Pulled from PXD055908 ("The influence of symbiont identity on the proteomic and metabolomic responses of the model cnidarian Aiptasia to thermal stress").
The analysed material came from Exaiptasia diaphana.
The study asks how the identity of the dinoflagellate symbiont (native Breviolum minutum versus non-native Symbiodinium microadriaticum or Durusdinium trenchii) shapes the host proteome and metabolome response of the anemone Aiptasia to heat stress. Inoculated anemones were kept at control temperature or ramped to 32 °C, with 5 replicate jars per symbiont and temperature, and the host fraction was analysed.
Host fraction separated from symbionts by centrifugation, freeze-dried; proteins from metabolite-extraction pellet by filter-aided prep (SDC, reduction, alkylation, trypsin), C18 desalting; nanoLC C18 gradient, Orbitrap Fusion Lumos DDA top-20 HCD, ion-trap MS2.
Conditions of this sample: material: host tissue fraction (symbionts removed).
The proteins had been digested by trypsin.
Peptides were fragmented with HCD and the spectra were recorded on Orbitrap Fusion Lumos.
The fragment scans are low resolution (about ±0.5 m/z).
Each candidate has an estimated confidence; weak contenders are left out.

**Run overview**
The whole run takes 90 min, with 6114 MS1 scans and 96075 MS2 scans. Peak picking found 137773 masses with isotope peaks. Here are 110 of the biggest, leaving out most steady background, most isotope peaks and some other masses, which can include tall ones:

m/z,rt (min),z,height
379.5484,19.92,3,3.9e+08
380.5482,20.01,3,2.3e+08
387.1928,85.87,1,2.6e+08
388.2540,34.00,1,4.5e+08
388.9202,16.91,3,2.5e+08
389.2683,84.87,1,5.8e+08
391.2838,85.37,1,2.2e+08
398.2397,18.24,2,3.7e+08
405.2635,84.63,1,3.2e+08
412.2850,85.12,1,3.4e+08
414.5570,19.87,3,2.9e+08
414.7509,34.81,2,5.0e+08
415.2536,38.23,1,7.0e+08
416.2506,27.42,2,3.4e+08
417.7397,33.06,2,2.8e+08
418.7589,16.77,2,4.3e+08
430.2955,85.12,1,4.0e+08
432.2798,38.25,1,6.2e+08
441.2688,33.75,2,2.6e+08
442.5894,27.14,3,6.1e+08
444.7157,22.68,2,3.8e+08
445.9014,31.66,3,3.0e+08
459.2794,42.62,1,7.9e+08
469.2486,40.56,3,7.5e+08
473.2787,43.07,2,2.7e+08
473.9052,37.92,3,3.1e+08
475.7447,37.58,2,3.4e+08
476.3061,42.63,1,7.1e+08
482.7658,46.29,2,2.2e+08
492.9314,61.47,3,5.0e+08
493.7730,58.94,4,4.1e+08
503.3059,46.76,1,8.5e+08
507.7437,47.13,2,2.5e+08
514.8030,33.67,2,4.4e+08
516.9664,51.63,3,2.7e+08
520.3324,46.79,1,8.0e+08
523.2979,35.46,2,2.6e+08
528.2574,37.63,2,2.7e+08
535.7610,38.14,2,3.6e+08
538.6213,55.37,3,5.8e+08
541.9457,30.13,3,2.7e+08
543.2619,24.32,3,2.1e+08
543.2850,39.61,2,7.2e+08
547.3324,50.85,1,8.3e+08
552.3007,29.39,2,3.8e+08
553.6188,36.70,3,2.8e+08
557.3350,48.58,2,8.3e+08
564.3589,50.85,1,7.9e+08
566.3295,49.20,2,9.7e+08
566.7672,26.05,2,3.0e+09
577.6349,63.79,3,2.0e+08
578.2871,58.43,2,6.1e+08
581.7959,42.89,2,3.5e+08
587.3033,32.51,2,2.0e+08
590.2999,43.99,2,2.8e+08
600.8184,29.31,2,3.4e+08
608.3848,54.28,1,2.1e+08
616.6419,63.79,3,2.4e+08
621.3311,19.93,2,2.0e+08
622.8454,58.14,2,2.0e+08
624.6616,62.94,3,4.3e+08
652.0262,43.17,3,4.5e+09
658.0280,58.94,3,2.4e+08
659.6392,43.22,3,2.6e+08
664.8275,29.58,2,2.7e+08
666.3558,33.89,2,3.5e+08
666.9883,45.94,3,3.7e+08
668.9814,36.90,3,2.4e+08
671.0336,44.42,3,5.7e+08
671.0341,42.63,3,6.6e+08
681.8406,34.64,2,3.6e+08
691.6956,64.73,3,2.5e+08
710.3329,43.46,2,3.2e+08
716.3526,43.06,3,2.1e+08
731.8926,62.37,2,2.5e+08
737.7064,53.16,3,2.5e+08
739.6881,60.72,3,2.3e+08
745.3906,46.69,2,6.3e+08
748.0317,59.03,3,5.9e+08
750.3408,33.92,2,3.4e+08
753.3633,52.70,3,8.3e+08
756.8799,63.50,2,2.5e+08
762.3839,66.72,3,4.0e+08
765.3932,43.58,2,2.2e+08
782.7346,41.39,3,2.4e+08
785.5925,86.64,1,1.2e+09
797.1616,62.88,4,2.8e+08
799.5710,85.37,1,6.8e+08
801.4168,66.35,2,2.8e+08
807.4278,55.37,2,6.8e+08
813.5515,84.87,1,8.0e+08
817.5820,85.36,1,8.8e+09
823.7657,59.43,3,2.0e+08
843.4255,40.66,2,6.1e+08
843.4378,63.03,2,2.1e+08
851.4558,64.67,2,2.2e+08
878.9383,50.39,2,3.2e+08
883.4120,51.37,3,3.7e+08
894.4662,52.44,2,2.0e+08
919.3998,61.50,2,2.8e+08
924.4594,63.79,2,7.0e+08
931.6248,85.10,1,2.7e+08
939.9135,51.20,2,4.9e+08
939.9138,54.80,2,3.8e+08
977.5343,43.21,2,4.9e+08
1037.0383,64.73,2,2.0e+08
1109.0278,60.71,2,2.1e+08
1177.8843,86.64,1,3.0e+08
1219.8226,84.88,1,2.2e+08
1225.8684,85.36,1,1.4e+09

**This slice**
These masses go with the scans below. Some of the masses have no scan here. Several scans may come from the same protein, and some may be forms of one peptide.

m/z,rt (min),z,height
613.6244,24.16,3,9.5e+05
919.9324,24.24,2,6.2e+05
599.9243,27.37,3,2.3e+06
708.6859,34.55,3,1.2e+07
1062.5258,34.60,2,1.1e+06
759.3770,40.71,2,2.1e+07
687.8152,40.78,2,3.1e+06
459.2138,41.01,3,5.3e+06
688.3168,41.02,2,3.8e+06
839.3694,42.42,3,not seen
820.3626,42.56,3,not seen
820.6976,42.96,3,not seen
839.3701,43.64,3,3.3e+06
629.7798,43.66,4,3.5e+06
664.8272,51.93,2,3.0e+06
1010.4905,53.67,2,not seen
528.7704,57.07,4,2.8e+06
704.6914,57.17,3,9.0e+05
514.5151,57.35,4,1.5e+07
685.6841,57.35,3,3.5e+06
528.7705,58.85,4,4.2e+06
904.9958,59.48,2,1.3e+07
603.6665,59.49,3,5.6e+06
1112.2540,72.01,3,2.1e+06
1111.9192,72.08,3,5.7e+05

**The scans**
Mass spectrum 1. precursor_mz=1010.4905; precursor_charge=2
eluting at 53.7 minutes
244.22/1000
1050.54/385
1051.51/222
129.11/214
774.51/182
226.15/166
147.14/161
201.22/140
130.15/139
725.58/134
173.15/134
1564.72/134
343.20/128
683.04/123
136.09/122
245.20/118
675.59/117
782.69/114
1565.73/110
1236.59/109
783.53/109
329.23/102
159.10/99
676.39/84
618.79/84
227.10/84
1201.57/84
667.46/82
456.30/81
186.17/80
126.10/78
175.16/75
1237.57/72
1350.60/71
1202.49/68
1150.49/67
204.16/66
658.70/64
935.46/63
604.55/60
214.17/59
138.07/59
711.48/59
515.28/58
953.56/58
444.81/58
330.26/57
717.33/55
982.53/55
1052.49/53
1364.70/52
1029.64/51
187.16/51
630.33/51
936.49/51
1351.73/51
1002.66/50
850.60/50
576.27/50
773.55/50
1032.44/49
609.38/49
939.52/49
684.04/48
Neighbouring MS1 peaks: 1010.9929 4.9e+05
Identified fragments: y2 (244.22), b9 (1050.54), b9 M+1 (1051.51), y1-18 (129.11), y2-18 (226.15), y1 (147.14), b2 (201.22), b12^2+ (725.58), a2 (173.15), b13 (1564.72), y3 (343.20), imm Y (136.09), b13 M+1 (1565.73), b10 (1236.59), imm W (159.10), b10^2+ (618.79), y4 (456.30), b10 M+1 (1237.57), b11 (1350.60), b8 (935.46), y8-17 (953.56), b11 M+1 (1351.73), b9-18 (1032.44)
Possible sequences: {"SLYGDRENDWNVDLVPK": "very strong"}
Protein: Rab GDP dissociation inhibitor (A0A913XNJ2)

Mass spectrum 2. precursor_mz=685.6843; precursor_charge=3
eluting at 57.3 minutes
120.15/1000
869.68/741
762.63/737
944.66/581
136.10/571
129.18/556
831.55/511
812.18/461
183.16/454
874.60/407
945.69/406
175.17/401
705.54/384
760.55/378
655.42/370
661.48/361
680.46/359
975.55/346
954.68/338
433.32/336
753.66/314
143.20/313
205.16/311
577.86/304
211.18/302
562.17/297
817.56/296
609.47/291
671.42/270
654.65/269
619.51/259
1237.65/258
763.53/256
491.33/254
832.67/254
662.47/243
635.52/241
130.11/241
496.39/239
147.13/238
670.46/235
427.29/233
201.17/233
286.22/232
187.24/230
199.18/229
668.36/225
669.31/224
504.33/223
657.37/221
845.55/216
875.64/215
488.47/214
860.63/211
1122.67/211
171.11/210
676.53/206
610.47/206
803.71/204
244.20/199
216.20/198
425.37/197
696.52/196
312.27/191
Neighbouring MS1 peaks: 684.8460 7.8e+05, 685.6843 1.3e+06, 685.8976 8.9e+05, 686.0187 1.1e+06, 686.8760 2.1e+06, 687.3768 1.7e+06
Identified fragments: imm F (120.15), y16^2+ (869.68), y14^2+ (762.63), y15^2+ (812.18), y8 (874.60), y1 (175.17), y13^2+ (705.54), y6 (680.46), y9 (975.55), y18^2+ (954.68), b4 (433.32), b2 (205.16), y10^2+ (562.17), y7 (817.56), y5 (609.47), y11^2+ (619.51), y11 (1237.65), y4 (496.39), a5 (504.33), y8 M+1 (875.64), y9^2+ (488.47), y16-18^2+ (860.63), y10 (1122.67), y3 (425.37), y13-18^2+ (696.52), y2 (312.27)
Possible sequences: {"FGLDVNTADFTGHALALHR": "very strong"}
Protein: Rab GDP dissociation inhibitor (A0A913XNJ2)

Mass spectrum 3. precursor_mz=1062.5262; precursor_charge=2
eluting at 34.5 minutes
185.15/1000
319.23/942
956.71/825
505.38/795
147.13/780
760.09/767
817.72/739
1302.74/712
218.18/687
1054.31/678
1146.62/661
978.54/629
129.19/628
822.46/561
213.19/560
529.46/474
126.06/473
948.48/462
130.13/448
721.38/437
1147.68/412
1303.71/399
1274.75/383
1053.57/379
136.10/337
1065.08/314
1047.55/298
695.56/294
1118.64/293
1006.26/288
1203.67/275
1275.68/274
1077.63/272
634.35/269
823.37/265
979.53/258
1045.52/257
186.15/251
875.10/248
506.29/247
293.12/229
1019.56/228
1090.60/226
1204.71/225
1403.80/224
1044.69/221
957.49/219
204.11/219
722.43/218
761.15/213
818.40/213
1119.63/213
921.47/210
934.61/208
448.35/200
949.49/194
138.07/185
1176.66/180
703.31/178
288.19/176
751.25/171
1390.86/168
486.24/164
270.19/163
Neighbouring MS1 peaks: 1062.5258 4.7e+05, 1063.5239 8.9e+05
Identified fragments: a2 (185.15), y3 (319.23), y18^2+ (956.71), y5 (505.38), y1 (147.13), y15^2+ (760.09), y16^2+ (817.72), b12 (1302.74), y2 (218.18), b10 (1146.62), y10 (978.54), y1-18 (129.19), y8 (822.46), b2 (213.19), b8 (948.48), y7 (721.38), b10 M+1 (1147.68), b12 M+1 (1303.71), parent-18^2+ (1053.57), imm Y (136.10), b9 (1047.55), y14^2+ (695.56), a10 (1118.64), y19^2+ (1006.26), b11 (1203.67), y11 (1077.63), y6 (634.35), y8 M+1 (823.37), y10 M+1 (979.53), y17^2+ (875.10), y5 M+1 (506.29), a9 (1019.56), b11 M+1 (1204.71), b13 (1403.80), y7 M+1 (722.43), y9 (921.47), y4 (448.35), b8 M+1 (949.49), y12 (1176.66), y7-18 (703.31)
Possible sequences: {"IVYDDEGRVVGVTSEGETAK": "very strong"}
Protein: Rab GDP dissociation inhibitor (A0A913XNJ2)

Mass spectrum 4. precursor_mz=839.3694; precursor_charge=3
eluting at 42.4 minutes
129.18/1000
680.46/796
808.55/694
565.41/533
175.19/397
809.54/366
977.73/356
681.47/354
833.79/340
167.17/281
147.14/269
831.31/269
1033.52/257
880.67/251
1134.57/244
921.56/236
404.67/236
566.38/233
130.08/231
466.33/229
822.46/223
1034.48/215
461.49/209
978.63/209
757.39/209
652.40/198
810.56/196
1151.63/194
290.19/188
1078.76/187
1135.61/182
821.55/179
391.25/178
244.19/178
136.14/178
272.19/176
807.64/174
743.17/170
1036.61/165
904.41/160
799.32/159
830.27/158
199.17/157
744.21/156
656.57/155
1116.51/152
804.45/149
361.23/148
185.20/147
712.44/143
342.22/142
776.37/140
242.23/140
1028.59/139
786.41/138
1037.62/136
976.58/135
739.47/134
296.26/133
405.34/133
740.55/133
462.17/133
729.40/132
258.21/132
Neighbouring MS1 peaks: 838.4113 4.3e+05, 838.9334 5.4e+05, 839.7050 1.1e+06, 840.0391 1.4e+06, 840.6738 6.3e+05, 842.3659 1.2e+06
Identified fragments: y5 (680.46), y6 (808.55), y4 (565.41), y1 or b2 (175.19), y6 M+1 (809.54), y15^2+ (977.73), y5 M+1 (681.47), parent-18^3+ (833.79), a2 (147.14), b9 (1033.52), y14^2+ (880.67), b10 (1134.57), y7 (921.56), y4 M+1 (566.38), y3 (466.33), b9 M+1 (1034.48), y7^2+ (461.49), b7 (757.39), y15^3+ (652.40), y9 (1151.63), b3 (290.19), y17^2+ (1078.76), b10 M+1 (1135.61), imm Y (136.14), b3-18 (272.19), y8 (1036.61), b8 (904.41), y10^2+ (656.57), b10-18 (1116.51), b4 (361.23), y8 M+1 (1037.62), b17^2+ (976.58), a7 (729.40)
Possible sequences: {"SSDATTH[+57.0215]FETAC[+57.0215]DDIKDVYQR": "strong"}
Protein: Rab GDP dissociation inhibitor (A0A913XNJ2)

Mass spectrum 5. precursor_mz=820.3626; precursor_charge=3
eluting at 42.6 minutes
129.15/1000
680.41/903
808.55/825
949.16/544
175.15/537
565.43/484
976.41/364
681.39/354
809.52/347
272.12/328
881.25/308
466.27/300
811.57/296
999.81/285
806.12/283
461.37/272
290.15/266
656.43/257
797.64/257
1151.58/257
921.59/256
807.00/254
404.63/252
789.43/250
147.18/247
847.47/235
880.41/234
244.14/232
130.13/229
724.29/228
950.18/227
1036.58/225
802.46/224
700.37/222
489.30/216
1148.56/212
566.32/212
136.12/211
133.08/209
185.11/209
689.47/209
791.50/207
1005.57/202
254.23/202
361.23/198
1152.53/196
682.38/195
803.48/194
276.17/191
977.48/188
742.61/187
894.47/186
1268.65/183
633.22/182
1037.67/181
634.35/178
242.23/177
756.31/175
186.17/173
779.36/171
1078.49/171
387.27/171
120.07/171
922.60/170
Relative to scan 4, this peptide measures about 57.02 Da lighter. Recurring here: scan 4's y5, y6, y7, y7^2+, y8, y9, y10^2+ and y14^2+. Moved by the same mass, divided by the ion's charge: that scan's b7 to 700.37, b8 to 847.47, b9 to 976.41, y15^2+ to 949.16, y15^3+ to 633.22.
Identified fragments: y5 (680.41), y6 (808.55), y15^2+ (949.16), y1 or b2 (175.15), y4 (565.43), b9 (976.41), y5 M+1 (681.39), y6 M+1 (809.52), b3-18 (272.12), y3 (466.27), y16^2+ (999.81), y7^2+ (461.37), b3 (290.15), y10^2+ (656.43), y9 (1151.58), y7 (921.59), a2 (147.18), b8 (847.47), y14^2+ (880.41), y18^3+ (724.29), y8 (1036.58), b7 (700.37), b11 (1148.56), y4 M+1 (566.32), imm Y (136.12), y6-17 or y20^3+ (791.50), b4 (361.23), y9 M+1 (1152.53), b9 M+1 (977.48), y12^2+ (742.61), y15^3+ (633.22), y8 M+1 (1037.67), imm F (120.07), y7 M+1 (922.60)
Possible sequences: {"SSDATTHFETAC[+57.0215]DDIKDVYQR": "very strong"}
Protein: Rab GDP dissociation inhibitor (A0A913XNJ2)

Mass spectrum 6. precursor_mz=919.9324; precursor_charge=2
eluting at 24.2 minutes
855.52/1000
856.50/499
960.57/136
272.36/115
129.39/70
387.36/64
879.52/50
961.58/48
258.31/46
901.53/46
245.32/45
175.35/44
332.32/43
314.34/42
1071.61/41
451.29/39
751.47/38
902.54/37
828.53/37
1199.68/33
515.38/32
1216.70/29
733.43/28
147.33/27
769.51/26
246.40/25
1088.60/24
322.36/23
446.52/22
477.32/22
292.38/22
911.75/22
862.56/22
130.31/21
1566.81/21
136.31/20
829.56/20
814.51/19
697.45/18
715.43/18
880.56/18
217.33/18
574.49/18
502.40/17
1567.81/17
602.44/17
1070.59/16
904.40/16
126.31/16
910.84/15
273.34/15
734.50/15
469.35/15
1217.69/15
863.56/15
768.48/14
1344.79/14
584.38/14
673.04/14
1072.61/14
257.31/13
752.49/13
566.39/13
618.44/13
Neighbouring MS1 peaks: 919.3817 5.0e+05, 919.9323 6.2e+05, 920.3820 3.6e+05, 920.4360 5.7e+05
Identified fragments: y8 (960.57), b7 (879.52), y8 M+1 (961.58), b2 (245.32), b3 (332.32), b3-18 (314.34), y9-17 (1071.61), b6 (751.47), y10-17 (1199.68), y10 (1216.70), b6-18 (733.43), y1 (147.33), y9 (1088.60), y4 (446.52), b4-18 (477.32), imm Y (136.31), b7 M+1 (880.56), y5 (574.49), y10 M+1 (1217.69), y9-17 M+1 (1072.61), b6 M+1 (752.49)
Possible sequences: {"DESYKQQPC[+57.0215]EQSLVK": "very strong"}
Protein: Rab GDP dissociation inhibitor (A0A913XNJ2)

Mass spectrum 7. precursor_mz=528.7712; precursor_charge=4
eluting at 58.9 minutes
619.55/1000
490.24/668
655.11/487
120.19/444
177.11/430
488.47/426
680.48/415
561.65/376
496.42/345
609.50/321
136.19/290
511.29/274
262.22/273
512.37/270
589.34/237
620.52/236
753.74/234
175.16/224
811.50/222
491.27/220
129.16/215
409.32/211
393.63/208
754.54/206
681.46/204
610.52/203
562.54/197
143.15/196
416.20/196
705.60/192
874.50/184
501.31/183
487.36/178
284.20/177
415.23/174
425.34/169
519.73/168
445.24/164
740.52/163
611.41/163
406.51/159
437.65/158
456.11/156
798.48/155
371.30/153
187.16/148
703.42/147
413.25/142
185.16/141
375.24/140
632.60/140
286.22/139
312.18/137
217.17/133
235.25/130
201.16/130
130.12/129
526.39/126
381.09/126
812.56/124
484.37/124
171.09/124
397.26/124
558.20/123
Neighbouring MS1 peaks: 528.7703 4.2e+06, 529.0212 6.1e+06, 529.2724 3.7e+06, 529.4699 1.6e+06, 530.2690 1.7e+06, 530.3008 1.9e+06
Relative to scan 2, the neutral mass is about 57.02 Da heavier. Shared peaks include that scan's y3, y4, y5, y6, y8, y9^2+, y11^2+ and y13^2+. Moved by the same mass: scan 2's b2 to 262.22, b4 to 490.24.
Identified fragments: y11^2+ (619.55), b4 (490.24), y12^2+ (655.11), imm F (120.19), a1 (177.11), y9^2+ (488.47), y6 (680.48), y10^2+ (561.65), y4 (496.42), y5 (609.50), b2 (262.22), b5 (589.34), y1 (175.16), b4 M+1 (491.27), y7^2+ (409.32), y6 M+1 (681.46), y13^2+ (705.60), y8 (874.50), y3 (425.34), b6 (703.42), b3 (375.24), y2 (312.18)
Possible sequences: {"[+57.0215]-FGLDVNTADFTGHALALHR": "moderate"}
Protein: Rab GDP dissociation inhibitor (A0A913XNJ2), if the peptide is right

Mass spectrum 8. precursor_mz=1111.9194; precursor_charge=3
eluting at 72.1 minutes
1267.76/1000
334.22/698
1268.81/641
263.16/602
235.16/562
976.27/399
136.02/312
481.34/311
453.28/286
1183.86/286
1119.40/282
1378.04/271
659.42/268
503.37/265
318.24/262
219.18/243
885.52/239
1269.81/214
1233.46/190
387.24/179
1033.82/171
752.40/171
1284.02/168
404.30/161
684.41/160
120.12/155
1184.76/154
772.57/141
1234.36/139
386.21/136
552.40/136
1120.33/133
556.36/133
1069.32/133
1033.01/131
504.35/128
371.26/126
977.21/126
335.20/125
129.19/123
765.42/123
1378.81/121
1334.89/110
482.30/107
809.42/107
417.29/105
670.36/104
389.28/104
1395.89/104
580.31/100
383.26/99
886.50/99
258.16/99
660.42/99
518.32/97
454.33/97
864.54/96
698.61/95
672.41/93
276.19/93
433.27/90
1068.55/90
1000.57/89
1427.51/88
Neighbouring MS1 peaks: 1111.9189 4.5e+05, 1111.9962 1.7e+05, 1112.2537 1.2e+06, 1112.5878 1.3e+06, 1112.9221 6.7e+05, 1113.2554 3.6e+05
Identified fragments: y12 (1267.76), b3 (334.22), y12 M+1 (1268.81), b2 (263.16), a2 (235.16), y18^2+ (976.27), imm Y (136.02), b4 (481.34), a4 (453.28), y22^2+ (1183.86), y21^2+ (1119.40), y26^2+ (1378.04), y6 (659.42), y4 (503.37), y8 (885.52), y23^2+ (1233.46), y24^2+ (1284.02), y3 (404.30), imm F (120.12), y7 (772.57), y3-18 (386.21), a5 (552.40), y19^2+ (1033.01), y1-18 (129.19), b4 M+1 (482.30), y13 (1395.89), b5 (580.31), y8 M+1 (886.50), y2-18 (258.16), y6 M+1 (660.42), y13^2+ (698.61), y2 (276.19), y20^2+ (1068.55), y9 (1000.57), y27^2+ (1427.51)
Possible sequences: {"YVAFVSTTVETANPESELKPGLDLLGVVQEK": "very strong"}
Protein: Rab GDP dissociation inhibitor (A0A913XNJ2)

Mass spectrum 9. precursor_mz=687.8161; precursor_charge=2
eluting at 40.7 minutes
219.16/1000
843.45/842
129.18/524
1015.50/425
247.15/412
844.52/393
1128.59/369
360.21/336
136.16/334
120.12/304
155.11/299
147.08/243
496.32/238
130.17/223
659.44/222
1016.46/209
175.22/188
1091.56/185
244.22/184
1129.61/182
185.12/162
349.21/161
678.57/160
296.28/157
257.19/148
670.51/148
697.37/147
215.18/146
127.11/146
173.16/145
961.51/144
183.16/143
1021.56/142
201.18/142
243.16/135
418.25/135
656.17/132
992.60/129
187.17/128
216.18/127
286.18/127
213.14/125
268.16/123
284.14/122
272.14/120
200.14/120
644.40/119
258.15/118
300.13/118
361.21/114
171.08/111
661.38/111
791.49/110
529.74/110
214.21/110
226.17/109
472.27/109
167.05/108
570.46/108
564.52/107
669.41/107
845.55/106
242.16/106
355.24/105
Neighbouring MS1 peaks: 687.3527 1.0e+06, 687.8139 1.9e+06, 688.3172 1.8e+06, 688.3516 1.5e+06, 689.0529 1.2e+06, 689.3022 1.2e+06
Identified fragments: a2 (219.16), y7 (843.45), y1-18 (129.18), y9 (1015.50), b2 (247.15), y7 M+1 (844.52), y10 (1128.59), b3 (360.21), imm Y (136.16), y1 (147.08), y4 (496.32), y5 (659.44), y9 M+1 (1016.46), y2-18 (244.22), y10 M+1 (1129.61), y3 (349.21), b3 M+1 (361.21)
Possible sequences: {"M[+15.9949]VIGDPSYFSDK": "strong"}
Protein: Rab GDP dissociation inhibitor (A0A913XNJ2)

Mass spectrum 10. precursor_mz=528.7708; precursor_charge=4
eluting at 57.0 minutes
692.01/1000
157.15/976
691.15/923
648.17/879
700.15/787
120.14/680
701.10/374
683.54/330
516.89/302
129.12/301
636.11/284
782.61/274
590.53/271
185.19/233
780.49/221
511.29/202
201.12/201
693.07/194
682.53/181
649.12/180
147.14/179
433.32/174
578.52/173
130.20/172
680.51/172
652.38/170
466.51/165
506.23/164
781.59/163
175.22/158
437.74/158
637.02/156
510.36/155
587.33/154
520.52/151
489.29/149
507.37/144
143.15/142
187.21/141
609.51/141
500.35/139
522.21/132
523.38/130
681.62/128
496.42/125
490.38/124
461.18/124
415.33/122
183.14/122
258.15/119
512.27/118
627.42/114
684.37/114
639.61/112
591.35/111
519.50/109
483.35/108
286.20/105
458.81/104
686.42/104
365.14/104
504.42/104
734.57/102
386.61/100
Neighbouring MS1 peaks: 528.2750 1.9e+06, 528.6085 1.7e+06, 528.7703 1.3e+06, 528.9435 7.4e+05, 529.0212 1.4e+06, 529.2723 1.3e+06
Relative to scan 2, the neutral mass is about 57.02 Da heavier. Recurring here: that scan's b4, y1, y4, y5 and y6. Shifted by that mass, divided by the ion's charge: that scan's y9^2+ to 516.89, y10^2+ to 590.53, y11^2+ to 648.17.
Identified fragments: y1-18 (157.15), y11^2+ (648.17), imm F (120.14), y12^2+ (683.54), y9^2+ (516.89), y10^2+ (590.53), b4 (433.32), y6 (680.51), y1 (175.22), y5 (609.51), y4 (496.42)
Possible sequences: {"FGLDVNTADFTGH[+57.0215]ALALHR": "strong"}
Protein: Rab GDP dissociation inhibitor (A0A913XNJ2)

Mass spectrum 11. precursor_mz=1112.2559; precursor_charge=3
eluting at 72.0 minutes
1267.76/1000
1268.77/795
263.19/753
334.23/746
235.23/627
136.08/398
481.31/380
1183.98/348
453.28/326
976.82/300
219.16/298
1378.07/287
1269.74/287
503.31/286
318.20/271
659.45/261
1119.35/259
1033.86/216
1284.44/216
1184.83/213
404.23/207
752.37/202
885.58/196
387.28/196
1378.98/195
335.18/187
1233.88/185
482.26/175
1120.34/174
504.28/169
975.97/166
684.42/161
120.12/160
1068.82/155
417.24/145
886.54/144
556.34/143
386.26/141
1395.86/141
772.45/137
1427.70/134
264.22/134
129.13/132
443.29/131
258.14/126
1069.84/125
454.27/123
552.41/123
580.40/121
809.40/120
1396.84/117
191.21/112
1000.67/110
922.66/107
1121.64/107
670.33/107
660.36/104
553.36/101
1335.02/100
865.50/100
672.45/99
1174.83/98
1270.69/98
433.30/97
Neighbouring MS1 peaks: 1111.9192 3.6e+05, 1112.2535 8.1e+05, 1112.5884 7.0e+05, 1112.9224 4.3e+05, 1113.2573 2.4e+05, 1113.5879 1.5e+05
Identified fragments: y12 (1267.76), y12 M+1 (1268.77), b2 (263.19), b3 (334.23), a2 (235.23), imm Y (136.08), b4 (481.31), y22^2+ (1183.98), a4 (453.28), y26^2+ (1378.07), y4 (503.31), y6 (659.45), y21^2+ (1119.35), y3 (404.23), y8 (885.58), y18^2+ (975.97), imm F (120.12), y20^2+ (1068.82), y3-18 (386.26), y13 (1395.86), y7 (772.45), y27^2+ (1427.70), y1-18 (129.13), y8^2+ (443.29), a5 (552.41), b5 (580.40), y13 M+1 (1396.84), y9 (1000.67), y6 M+1 (660.36), y22-18^2+ (1174.83)
Possible sequences: {"YVAFVSTTVETANPESELKPGLDLLGVVQEK with an M+1 precursor": "moderate", "YVAFVSTTVETAN[+0.9840]PESELKPGLDLLGVVQEK": "very weak"}
Protein: Rab GDP dissociation inhibitor (A0A913XNJ2)

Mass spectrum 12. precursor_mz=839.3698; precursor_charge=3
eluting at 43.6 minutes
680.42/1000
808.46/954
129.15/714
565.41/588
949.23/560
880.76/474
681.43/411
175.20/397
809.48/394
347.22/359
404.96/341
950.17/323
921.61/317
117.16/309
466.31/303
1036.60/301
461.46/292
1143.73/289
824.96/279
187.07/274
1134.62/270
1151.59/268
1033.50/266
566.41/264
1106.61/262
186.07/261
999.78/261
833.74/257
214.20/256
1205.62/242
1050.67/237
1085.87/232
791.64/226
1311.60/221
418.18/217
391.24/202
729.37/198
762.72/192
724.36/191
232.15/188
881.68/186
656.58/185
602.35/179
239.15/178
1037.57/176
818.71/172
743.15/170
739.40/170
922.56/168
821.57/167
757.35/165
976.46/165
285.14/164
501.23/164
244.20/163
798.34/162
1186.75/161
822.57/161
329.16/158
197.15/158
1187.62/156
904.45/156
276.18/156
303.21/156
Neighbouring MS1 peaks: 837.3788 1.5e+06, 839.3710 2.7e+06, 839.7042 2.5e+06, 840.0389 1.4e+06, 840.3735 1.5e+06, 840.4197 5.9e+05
The same precursor as scan 4. A modification may sit on another residue here, which would move the fragments between the two sites. Shared peaks include that scan's y5, y6, y7, y7^2+, y8, y9, y10^2+ and y14^2+.
Identified fragments: y5 (680.42), y6 (808.46), y4 (565.41), y15^2+ (949.23), y14^2+ (880.76), y5 M+1 (681.43), y1 (175.20), y6 M+1 (809.48), b3 (347.22), y6^2+ (404.96), y7 (921.61), a1 (117.16), y3 (466.31), y8 (1036.60), y7^2+ (461.46), b10 or y9-17 (1134.62), y9 (1151.59), b9 (1033.50), y4 M+1 (566.41), y16^2+ (999.78), parent-18^3+ (833.74), b2-18 (214.20), b11 (1205.62), y18^2+ (1085.87), y10 (1311.60), b4 (418.18), a7 (729.37), y19^3+ (762.72), y18^3+ (724.36), b2 (232.15), y10^2+ (656.58), b6-18 (602.35), y8 M+1 (1037.57), b7-18 (739.40), y7 M+1 (922.56), b7 (757.35), b17^2+ (976.46), y2-18 (285.14), b5-18 (501.23), b14^2+ (798.34), y20^2+ (1186.75), b3-18 (329.16), b8 (904.45), y2 (303.21)
Possible sequences: {"[+57.0215]-SSDATTHFETAC[+57.0215]DDIKDVYQR": "strong"}
Protein: Rab GDP dissociation inhibitor (A0A913XNJ2)

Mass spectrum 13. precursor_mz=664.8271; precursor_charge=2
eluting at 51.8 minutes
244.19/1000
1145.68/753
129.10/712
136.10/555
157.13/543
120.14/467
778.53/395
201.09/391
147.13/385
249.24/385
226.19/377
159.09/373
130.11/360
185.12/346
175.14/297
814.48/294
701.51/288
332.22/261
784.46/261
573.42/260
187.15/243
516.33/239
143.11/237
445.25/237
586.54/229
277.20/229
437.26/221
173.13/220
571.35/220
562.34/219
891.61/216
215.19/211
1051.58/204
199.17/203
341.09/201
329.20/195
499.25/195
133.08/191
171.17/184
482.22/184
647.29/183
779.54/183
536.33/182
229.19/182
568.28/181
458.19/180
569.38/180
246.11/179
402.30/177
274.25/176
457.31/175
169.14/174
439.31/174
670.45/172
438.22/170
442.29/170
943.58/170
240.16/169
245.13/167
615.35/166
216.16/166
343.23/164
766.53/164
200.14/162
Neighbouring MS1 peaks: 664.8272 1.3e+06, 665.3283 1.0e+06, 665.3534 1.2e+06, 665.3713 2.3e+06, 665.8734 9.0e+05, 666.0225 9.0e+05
Identified fragments: y2 or b2 (244.19), y1-18 (129.10), y1 (147.13), y2-18 or b2-18 (226.19), imm W (159.09), y7 (784.46), y5 (571.35), b3-18 (341.09), y4-17 (439.31), y6 (670.45), y3 (343.23), y7-18 (766.53)
Possible sequences: {"ENDWNVDLVPK": "very strong"}
Protein: Rab GDP dissociation inhibitor (A0A913XNJ2)

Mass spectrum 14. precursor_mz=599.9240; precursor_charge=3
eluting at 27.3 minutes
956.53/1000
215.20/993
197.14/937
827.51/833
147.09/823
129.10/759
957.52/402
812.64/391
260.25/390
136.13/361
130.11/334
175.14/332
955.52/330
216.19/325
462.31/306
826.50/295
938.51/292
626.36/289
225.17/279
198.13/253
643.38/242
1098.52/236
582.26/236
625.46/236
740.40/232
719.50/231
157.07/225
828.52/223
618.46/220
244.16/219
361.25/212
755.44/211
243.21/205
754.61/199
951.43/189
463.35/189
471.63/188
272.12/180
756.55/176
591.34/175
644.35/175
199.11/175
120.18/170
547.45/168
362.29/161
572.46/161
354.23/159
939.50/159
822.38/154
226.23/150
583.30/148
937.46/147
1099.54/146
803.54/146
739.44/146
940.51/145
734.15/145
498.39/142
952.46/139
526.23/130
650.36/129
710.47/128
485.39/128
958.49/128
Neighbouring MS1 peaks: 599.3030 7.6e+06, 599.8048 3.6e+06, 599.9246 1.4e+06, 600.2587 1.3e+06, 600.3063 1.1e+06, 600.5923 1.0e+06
Identified fragments: y1 or a2 (147.09), y1-18 (129.10), y14^2+ (812.64), y2 (260.25), b2 (175.14), b5 (462.31), b15^2+ (826.50), y9 (1098.52), y12^2+ (719.50), b2-18 (157.07), y10^2+ (618.46), b4 or y6^2+ (361.25), y2-17 (243.21), y8 (951.43), b3-18 (272.12), imm F (120.18), y7 (822.38), y9 M+1 (1099.54), y14-18^2+ (803.54), y8 M+1 (952.46), y5 (650.36), y12-18^2+ (710.47)
Possible sequences: {"SSDATTHFETAC[+57.0215]DDIK": "very strong"}
Protein: Rab GDP dissociation inhibitor (A0A913XNJ2)

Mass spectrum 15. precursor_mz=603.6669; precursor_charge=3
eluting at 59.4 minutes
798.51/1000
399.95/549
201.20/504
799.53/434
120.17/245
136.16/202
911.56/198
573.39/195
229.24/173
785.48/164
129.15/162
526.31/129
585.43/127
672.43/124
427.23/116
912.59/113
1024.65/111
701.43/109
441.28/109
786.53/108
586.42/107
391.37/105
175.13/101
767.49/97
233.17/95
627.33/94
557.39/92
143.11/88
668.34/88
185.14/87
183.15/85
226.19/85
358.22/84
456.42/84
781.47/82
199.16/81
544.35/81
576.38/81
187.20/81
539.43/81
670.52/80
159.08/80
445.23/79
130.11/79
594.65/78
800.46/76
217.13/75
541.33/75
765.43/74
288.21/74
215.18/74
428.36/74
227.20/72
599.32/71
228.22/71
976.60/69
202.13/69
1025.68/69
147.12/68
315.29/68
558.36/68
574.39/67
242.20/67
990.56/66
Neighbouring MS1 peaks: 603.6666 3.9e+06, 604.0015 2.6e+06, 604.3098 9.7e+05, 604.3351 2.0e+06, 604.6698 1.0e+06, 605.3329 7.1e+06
Identified fragments: y7 (798.51), y7^2+ (399.95), a2 (201.20), y7 M+1 (799.53), y8 (911.56), y5 (573.39), b2 (229.24), b7 (785.48), b5-18 (526.31), b6 (672.43), b4-18 (427.23), y8 M+1 (912.59), y9 (1024.65), y6 (701.43), b7 M+1 (786.53), y1 (175.13), b7-18 (767.49), b3 (358.22), y8^2+ (456.42), y7-17 (781.47), b5 (544.35), b4 (445.23), y2-17 (215.18), y9 M+1 (1025.68), y5 M+1 (574.39)
Possible sequences: {"DIESVQIIIPQNQVGR": "very strong"}
Protein: Rab GDP dissociation inhibitor (A0A913XNJ2)

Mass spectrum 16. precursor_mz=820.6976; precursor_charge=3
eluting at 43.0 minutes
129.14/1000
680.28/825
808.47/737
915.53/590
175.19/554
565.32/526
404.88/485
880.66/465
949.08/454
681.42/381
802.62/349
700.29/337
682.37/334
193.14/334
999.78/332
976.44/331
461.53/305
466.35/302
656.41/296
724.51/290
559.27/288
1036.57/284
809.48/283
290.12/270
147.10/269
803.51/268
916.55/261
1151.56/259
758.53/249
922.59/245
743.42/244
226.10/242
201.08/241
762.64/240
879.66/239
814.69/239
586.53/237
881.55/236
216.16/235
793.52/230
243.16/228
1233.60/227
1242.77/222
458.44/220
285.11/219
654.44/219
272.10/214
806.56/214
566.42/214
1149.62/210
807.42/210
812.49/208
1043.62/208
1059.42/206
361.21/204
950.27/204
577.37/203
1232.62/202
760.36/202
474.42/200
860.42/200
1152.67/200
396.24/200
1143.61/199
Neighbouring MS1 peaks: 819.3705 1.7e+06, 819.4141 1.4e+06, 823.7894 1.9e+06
Identified fragments: y5 (680.28), y6 (808.47), y1 (175.19), y4 (565.32), y6^2+ (404.88), y14^2+ (880.66), y15^2+ (949.08), y5 M+1 (681.42), b7 (700.29), y16^2+ (999.78), b9 (976.44), y7^2+ or y11^3+ (461.53), y3 (466.35), y10^2+ (656.41), y8 (1036.57), y6 M+1 (809.48), b3 (290.12), a2 (147.10), y9 (1151.56), y19^3+ or b20^3+ (762.64), parent-18^3+ (814.69), y2-18 (285.11), b3-18 (272.10), y4 M+1 (566.42), b10-18 (1059.42), b4 (361.21), y9 M+1 (1152.67)
Possible sequences: {"SSDATTHFETAC[+57.0215]DDIKDVYQR with an M+1 precursor": "very strong"}
Protein: Rab GDP dissociation inhibitor (A0A913XNJ2)

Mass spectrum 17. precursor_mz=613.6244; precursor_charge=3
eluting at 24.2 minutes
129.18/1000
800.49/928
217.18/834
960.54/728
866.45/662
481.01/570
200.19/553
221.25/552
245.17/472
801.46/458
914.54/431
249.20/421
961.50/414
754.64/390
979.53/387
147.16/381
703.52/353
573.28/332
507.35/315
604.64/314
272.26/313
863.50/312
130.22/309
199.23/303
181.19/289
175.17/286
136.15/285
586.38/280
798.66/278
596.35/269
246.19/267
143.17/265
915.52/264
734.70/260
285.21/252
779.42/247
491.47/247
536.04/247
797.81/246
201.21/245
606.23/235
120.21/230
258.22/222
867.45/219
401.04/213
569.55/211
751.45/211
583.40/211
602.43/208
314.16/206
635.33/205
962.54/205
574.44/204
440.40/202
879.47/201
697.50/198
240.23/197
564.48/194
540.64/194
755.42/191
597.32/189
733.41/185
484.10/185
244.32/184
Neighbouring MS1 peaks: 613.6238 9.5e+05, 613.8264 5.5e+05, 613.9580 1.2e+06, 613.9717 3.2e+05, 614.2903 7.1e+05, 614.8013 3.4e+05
The same neutral mass as scan 6, at another charge and at about the same time. The peaks in common include that scan's b2, b6, b7, y1, y5 and y8.
Identified fragments: y1-18 (129.18), a2 (217.18), y8 (960.54), y8^2+ (481.01), b2 (245.17), y8 M+1 (961.50), y12^2+ (754.64), y1 (147.16), y6 (703.52), y7 (863.50), imm Y (136.15), b13^2+ or y13^2+ (797.81), b6 (751.45), b3-18 (314.16), y5 (574.44), b7^2+ (440.40), b7 (879.47), b11^2+ (697.50), b6-18 (733.41)
Possible sequences: {"DESYKQQPC[+57.0215]EQSLVK": "very strong"}
Protein: Rab GDP dissociation inhibitor (A0A913XNJ2)

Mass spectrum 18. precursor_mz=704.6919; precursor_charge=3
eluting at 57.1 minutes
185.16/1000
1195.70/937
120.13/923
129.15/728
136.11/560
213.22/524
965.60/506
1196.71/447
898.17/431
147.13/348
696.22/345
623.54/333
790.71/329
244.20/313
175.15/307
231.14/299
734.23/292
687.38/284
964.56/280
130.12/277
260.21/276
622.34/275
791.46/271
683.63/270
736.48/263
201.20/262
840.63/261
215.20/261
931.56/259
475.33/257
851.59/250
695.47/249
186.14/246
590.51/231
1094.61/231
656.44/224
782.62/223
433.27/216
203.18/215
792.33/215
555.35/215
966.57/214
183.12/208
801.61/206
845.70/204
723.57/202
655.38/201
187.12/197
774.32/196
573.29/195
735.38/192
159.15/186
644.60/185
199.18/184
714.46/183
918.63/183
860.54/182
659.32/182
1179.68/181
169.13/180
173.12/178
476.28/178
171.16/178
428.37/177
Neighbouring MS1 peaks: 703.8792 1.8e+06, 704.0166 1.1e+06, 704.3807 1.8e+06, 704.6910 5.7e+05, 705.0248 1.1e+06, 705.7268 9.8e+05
Identified fragments: imm F (120.13), y3^2+ (213.22), y16^2+ (898.17), y14^2+ (790.71), y1 (175.15), y13^2+ (734.23), y12^2+ (683.63), y15^2+ (840.63), y8 (931.56), y10^2+ (590.51), b4 (433.27), y10 (1179.68)
Possible sequences: {"FGLDVNTADFTGH[+57.0215]ALALHR": "very weak", "FGLDVNTADFTGHALALH[+57.0215]R": "very weak"}
Protein: Rab GDP dissociation inhibitor (A0A913XNJ2), if the peptide is right

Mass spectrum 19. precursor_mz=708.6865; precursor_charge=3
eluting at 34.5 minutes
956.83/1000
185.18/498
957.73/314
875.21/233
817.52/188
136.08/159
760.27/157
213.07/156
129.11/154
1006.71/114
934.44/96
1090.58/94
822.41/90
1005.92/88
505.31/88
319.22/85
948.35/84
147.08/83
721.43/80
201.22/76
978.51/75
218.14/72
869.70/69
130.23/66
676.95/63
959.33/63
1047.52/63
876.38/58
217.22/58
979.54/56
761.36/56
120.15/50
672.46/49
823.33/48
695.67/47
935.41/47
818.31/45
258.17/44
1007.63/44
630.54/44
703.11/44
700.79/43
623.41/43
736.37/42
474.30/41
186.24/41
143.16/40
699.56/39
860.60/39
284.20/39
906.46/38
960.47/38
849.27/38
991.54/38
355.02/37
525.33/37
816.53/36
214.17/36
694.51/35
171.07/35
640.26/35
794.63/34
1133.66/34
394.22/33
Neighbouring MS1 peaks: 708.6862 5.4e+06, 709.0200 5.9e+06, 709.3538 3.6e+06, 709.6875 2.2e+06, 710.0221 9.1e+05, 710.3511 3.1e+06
Same neutral mass as scan 3, at another charge and at about the same time. Recurring here: scan 3's y7, y8, y10, y15^2+, y16^2+, y17^2+, y18^2+ and y19^2+.
Identified fragments: y18^2+ (956.83), a2 (185.18), y17^2+ (875.21), y16^2+ (817.52), imm Y (136.08), y15^2+ (760.27), b2 (213.07), y1-18 (129.11), y8 (822.41), y19^2+ (1005.92), y5 (505.31), y3 (319.22), b8 (948.35), y1 (147.08), y7 (721.43), y10 (978.51), y2 (218.14), b9 (1047.52), y10 M+1 (979.54), y8 M+1 (823.33)
Possible sequences: {"IVYDDEGRVVGVTSEGETAK": "very strong"}
Protein: Rab GDP dissociation inhibitor (A0A913XNJ2)

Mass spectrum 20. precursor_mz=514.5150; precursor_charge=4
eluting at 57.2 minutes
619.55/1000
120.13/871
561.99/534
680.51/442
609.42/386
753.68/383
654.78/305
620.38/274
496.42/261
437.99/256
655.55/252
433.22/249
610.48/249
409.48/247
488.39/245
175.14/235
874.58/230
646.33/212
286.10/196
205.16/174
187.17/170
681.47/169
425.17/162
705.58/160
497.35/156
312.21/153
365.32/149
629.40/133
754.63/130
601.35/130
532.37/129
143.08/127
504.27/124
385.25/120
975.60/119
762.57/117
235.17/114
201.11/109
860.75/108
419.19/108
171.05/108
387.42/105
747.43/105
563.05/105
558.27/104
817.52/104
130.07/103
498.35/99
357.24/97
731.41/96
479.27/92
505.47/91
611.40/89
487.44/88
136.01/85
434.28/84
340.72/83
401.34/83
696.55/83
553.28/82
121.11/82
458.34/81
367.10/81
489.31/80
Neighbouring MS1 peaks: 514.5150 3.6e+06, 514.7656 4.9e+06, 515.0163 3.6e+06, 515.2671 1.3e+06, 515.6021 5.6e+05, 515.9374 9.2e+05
Same neutral mass as scan 2, at another charge and at about the same time. Shared peaks include that scan's y7, y8, y9, y9^2+, y10^2+, y11^2+, y13^2+ and y14^2+.
Identified fragments: y11^2+ (619.55), imm F (120.13), y10^2+ (561.99), y6 (680.51), y5 (609.42), y12^2+ (654.78), y4 (496.42), y8^2+ (437.99), b4 (433.22), y9^2+ (488.39), y1 (175.14), y8 (874.58), b6 (646.33), b2 (205.16), y6 M+1 (681.47), y3 (425.17), y13^2+ (705.58), y2 (312.21), b5 (532.37), a5 (504.27), y9 (975.60), y14^2+ (762.57), b7 (747.43), y7 (817.52), y4-17 or y9-18^2+ (479.27), b4 M+1 (434.28), y6^2+ (340.72)
Possible sequences: {"FGLDVNTADFTGHALALHR": "very strong"}
Protein: Rab GDP dissociation inhibitor (A0A913XNJ2)

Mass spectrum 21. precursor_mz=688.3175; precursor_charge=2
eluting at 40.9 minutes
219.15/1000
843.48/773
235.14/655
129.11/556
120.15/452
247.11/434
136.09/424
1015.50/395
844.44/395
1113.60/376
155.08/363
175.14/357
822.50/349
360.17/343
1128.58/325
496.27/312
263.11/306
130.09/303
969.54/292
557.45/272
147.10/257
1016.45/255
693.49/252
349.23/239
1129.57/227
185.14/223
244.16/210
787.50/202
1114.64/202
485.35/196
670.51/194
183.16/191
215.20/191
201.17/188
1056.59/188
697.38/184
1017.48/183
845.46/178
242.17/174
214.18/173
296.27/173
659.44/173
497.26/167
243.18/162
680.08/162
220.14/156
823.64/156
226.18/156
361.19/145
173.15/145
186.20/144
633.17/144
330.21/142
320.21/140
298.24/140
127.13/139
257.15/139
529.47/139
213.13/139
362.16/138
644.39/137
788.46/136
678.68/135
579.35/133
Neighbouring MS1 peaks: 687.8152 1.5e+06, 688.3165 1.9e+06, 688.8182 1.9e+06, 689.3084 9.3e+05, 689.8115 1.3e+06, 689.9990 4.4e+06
Identified fragments: a2 (219.15), y7 (843.48), y1-18 (129.11), b2 (247.11), imm Y (136.09), y9 (1015.50), y7 M+1 (844.44), b10 (1113.60), b3 (360.17), y10 (1128.58), y4 (496.27), y1 (147.10), y9 M+1 (1016.45), y3 (349.23), y10 M+1 (1129.57), y2-18 (244.16), b10 M+1 (1114.64), y5 (659.44)
Possible sequences: {"M[+15.9949]VIGDPSYFSDK with an M+1 precursor": "very strong"}
Protein: Rab GDP dissociation inhibitor (A0A913XNJ2)

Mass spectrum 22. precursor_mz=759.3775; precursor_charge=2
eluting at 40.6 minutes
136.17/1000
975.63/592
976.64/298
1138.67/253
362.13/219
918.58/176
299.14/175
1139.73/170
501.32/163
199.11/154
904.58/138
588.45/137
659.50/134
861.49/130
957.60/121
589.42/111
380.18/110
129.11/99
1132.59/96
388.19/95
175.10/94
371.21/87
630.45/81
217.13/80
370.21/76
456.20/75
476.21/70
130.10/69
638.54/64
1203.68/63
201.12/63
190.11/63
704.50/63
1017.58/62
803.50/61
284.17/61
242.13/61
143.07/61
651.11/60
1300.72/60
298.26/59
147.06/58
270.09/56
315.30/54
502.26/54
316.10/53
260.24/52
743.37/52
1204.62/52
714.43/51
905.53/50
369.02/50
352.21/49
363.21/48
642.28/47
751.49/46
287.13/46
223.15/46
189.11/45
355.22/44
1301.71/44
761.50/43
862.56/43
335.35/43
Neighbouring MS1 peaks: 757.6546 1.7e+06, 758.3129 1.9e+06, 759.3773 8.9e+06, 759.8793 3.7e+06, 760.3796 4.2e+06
Identified fragments: imm Y (136.17), y10 (975.63), y10 M+1 (976.64), y11 (1138.67), b3-18 (362.13), y9 (918.58), y11 M+1 (1139.73), y4 (501.32), b2-18 (199.11), y5 (588.45), y6 (659.50), y8 (861.49), y10-18 (957.60), b3 (380.18), y1-18 (129.11), y3 (388.19), y3-17 (371.21), b2 (217.13), y3-18 (370.21), b10 (1017.58), y2-18 (242.13), y1 (147.06), y4 M+1 (502.26), y2 (260.24), a3 (352.21), a2 (189.11), y8 M+1 (862.56)
Possible sequences: {"ESYYGGTTASLQLK": "very strong"}
Protein: Rab GDP dissociation inhibitor (A0A913XNJ2)

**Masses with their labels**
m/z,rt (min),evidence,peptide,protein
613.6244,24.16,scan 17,DESYKQQPC[+57.0215]EQSLVK,Rab GDP dissociation inhibitor (A0A913XNJ2)
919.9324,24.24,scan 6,DESYKQQPC[+57.0215]EQSLVK,Rab GDP dissociation inhibitor (A0A913XNJ2)
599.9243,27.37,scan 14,SSDATTHFETAC[+57.0215]DDIK,Rab GDP dissociation inhibitor (A0A913XNJ2)
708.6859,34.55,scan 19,IVYDDEGRVVGVTSEGETAK,Rab GDP dissociation inhibitor (A0A913XNJ2)
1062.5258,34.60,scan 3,IVYDDEGRVVGVTSEGETAK,Rab GDP dissociation inhibitor (A0A913XNJ2)
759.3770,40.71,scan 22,ESYYGGTTASLQLK,Rab GDP dissociation inhibitor (A0A913XNJ2)
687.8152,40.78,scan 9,M[+15.9949]VIGDPSYFSDK,Rab GDP dissociation inhibitor (A0A913XNJ2)
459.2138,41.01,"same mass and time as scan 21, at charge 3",M[+15.9949]VIGDPSYFSDK with an M+1 precursor,Rab GDP dissociation inhibitor (A0A913XNJ2)
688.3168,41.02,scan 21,M[+15.9949]VIGDPSYFSDK with an M+1 precursor,Rab GDP dissociation inhibitor (A0A913XNJ2)
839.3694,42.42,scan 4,SSDATTH[+57.0215]FETAC[+57.0215]DDIKDVYQR,Rab GDP dissociation inhibitor (A0A913XNJ2)
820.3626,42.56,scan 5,SSDATTHFETAC[+57.0215]DDIKDVYQR,Rab GDP dissociation inhibitor (A0A913XNJ2)
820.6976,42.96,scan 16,SSDATTHFETAC[+57.0215]DDIKDVYQR with an M+1 precursor,Rab GDP dissociation inhibitor (A0A913XNJ2)
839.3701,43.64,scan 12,[+57.0215]-SSDATTHFETAC[+57.0215]DDIKDVYQR,Rab GDP dissociation inhibitor (A0A913XNJ2)
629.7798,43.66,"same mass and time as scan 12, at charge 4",[+57.0215]-SSDATTHFETAC[+57.0215]DDIKDVYQR,Rab GDP dissociation inhibitor (A0A913XNJ2)
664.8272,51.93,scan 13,ENDWNVDLVPK,Rab GDP dissociation inhibitor (A0A913XNJ2)
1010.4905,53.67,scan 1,SLYGDRENDWNVDLVPK,Rab GDP dissociation inhibitor (A0A913XNJ2)
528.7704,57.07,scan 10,FGLDVNTADFTGH[+57.0215]ALALHR,Rab GDP dissociation inhibitor (A0A913XNJ2)
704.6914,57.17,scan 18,FGLDVNTADFTGH[+57.0215]ALALHR (only a guess),"Rab GDP dissociation inhibitor (A0A913XNJ2), if the peptide is right"
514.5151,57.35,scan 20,FGLDVNTADFTGHALALHR,Rab GDP dissociation inhibitor (A0A913XNJ2)
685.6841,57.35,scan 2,FGLDVNTADFTGHALALHR,Rab GDP dissociation inhibitor (A0A913XNJ2)
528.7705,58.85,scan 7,[+57.0215]-FGLDVNTADFTGHALALHR (uncertain),"Rab GDP dissociation inhibitor (A0A913XNJ2), if the peptide is right"
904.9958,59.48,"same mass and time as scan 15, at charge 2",DIESVQIIIPQNQVGR,Rab GDP dissociation inhibitor (A0A913XNJ2)
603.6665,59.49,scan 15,DIESVQIIIPQNQVGR,Rab GDP dissociation inhibitor (A0A913XNJ2)
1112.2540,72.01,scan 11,YVAFVSTTVETANPESELKPGLDLLGVVQEK with an M+1 precursor (uncertain),Rab GDP dissociation inhibitor (A0A913XNJ2)
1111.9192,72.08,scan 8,YVAFVSTTVETANPESELKPGLDLLGVVQEK,Rab GDP dissociation inhibitor (A0A913XNJ2)

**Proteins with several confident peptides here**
- Scans 1, 2, 3, 4, 5, 6, 8, 9, 10, 11, 12, 13, 14, 15, 16, 17, 19, 20, 21 and 22: 11 peptides of Rab GDP dissociation inhibitor (A0A913XNJ2). These scans cover residues 36-49, 72-88, 184-217, 267-286, 289-300, 323-338, 359-389 and 413-433 of its 451 residues. Scans 7 and 18 may belong here too.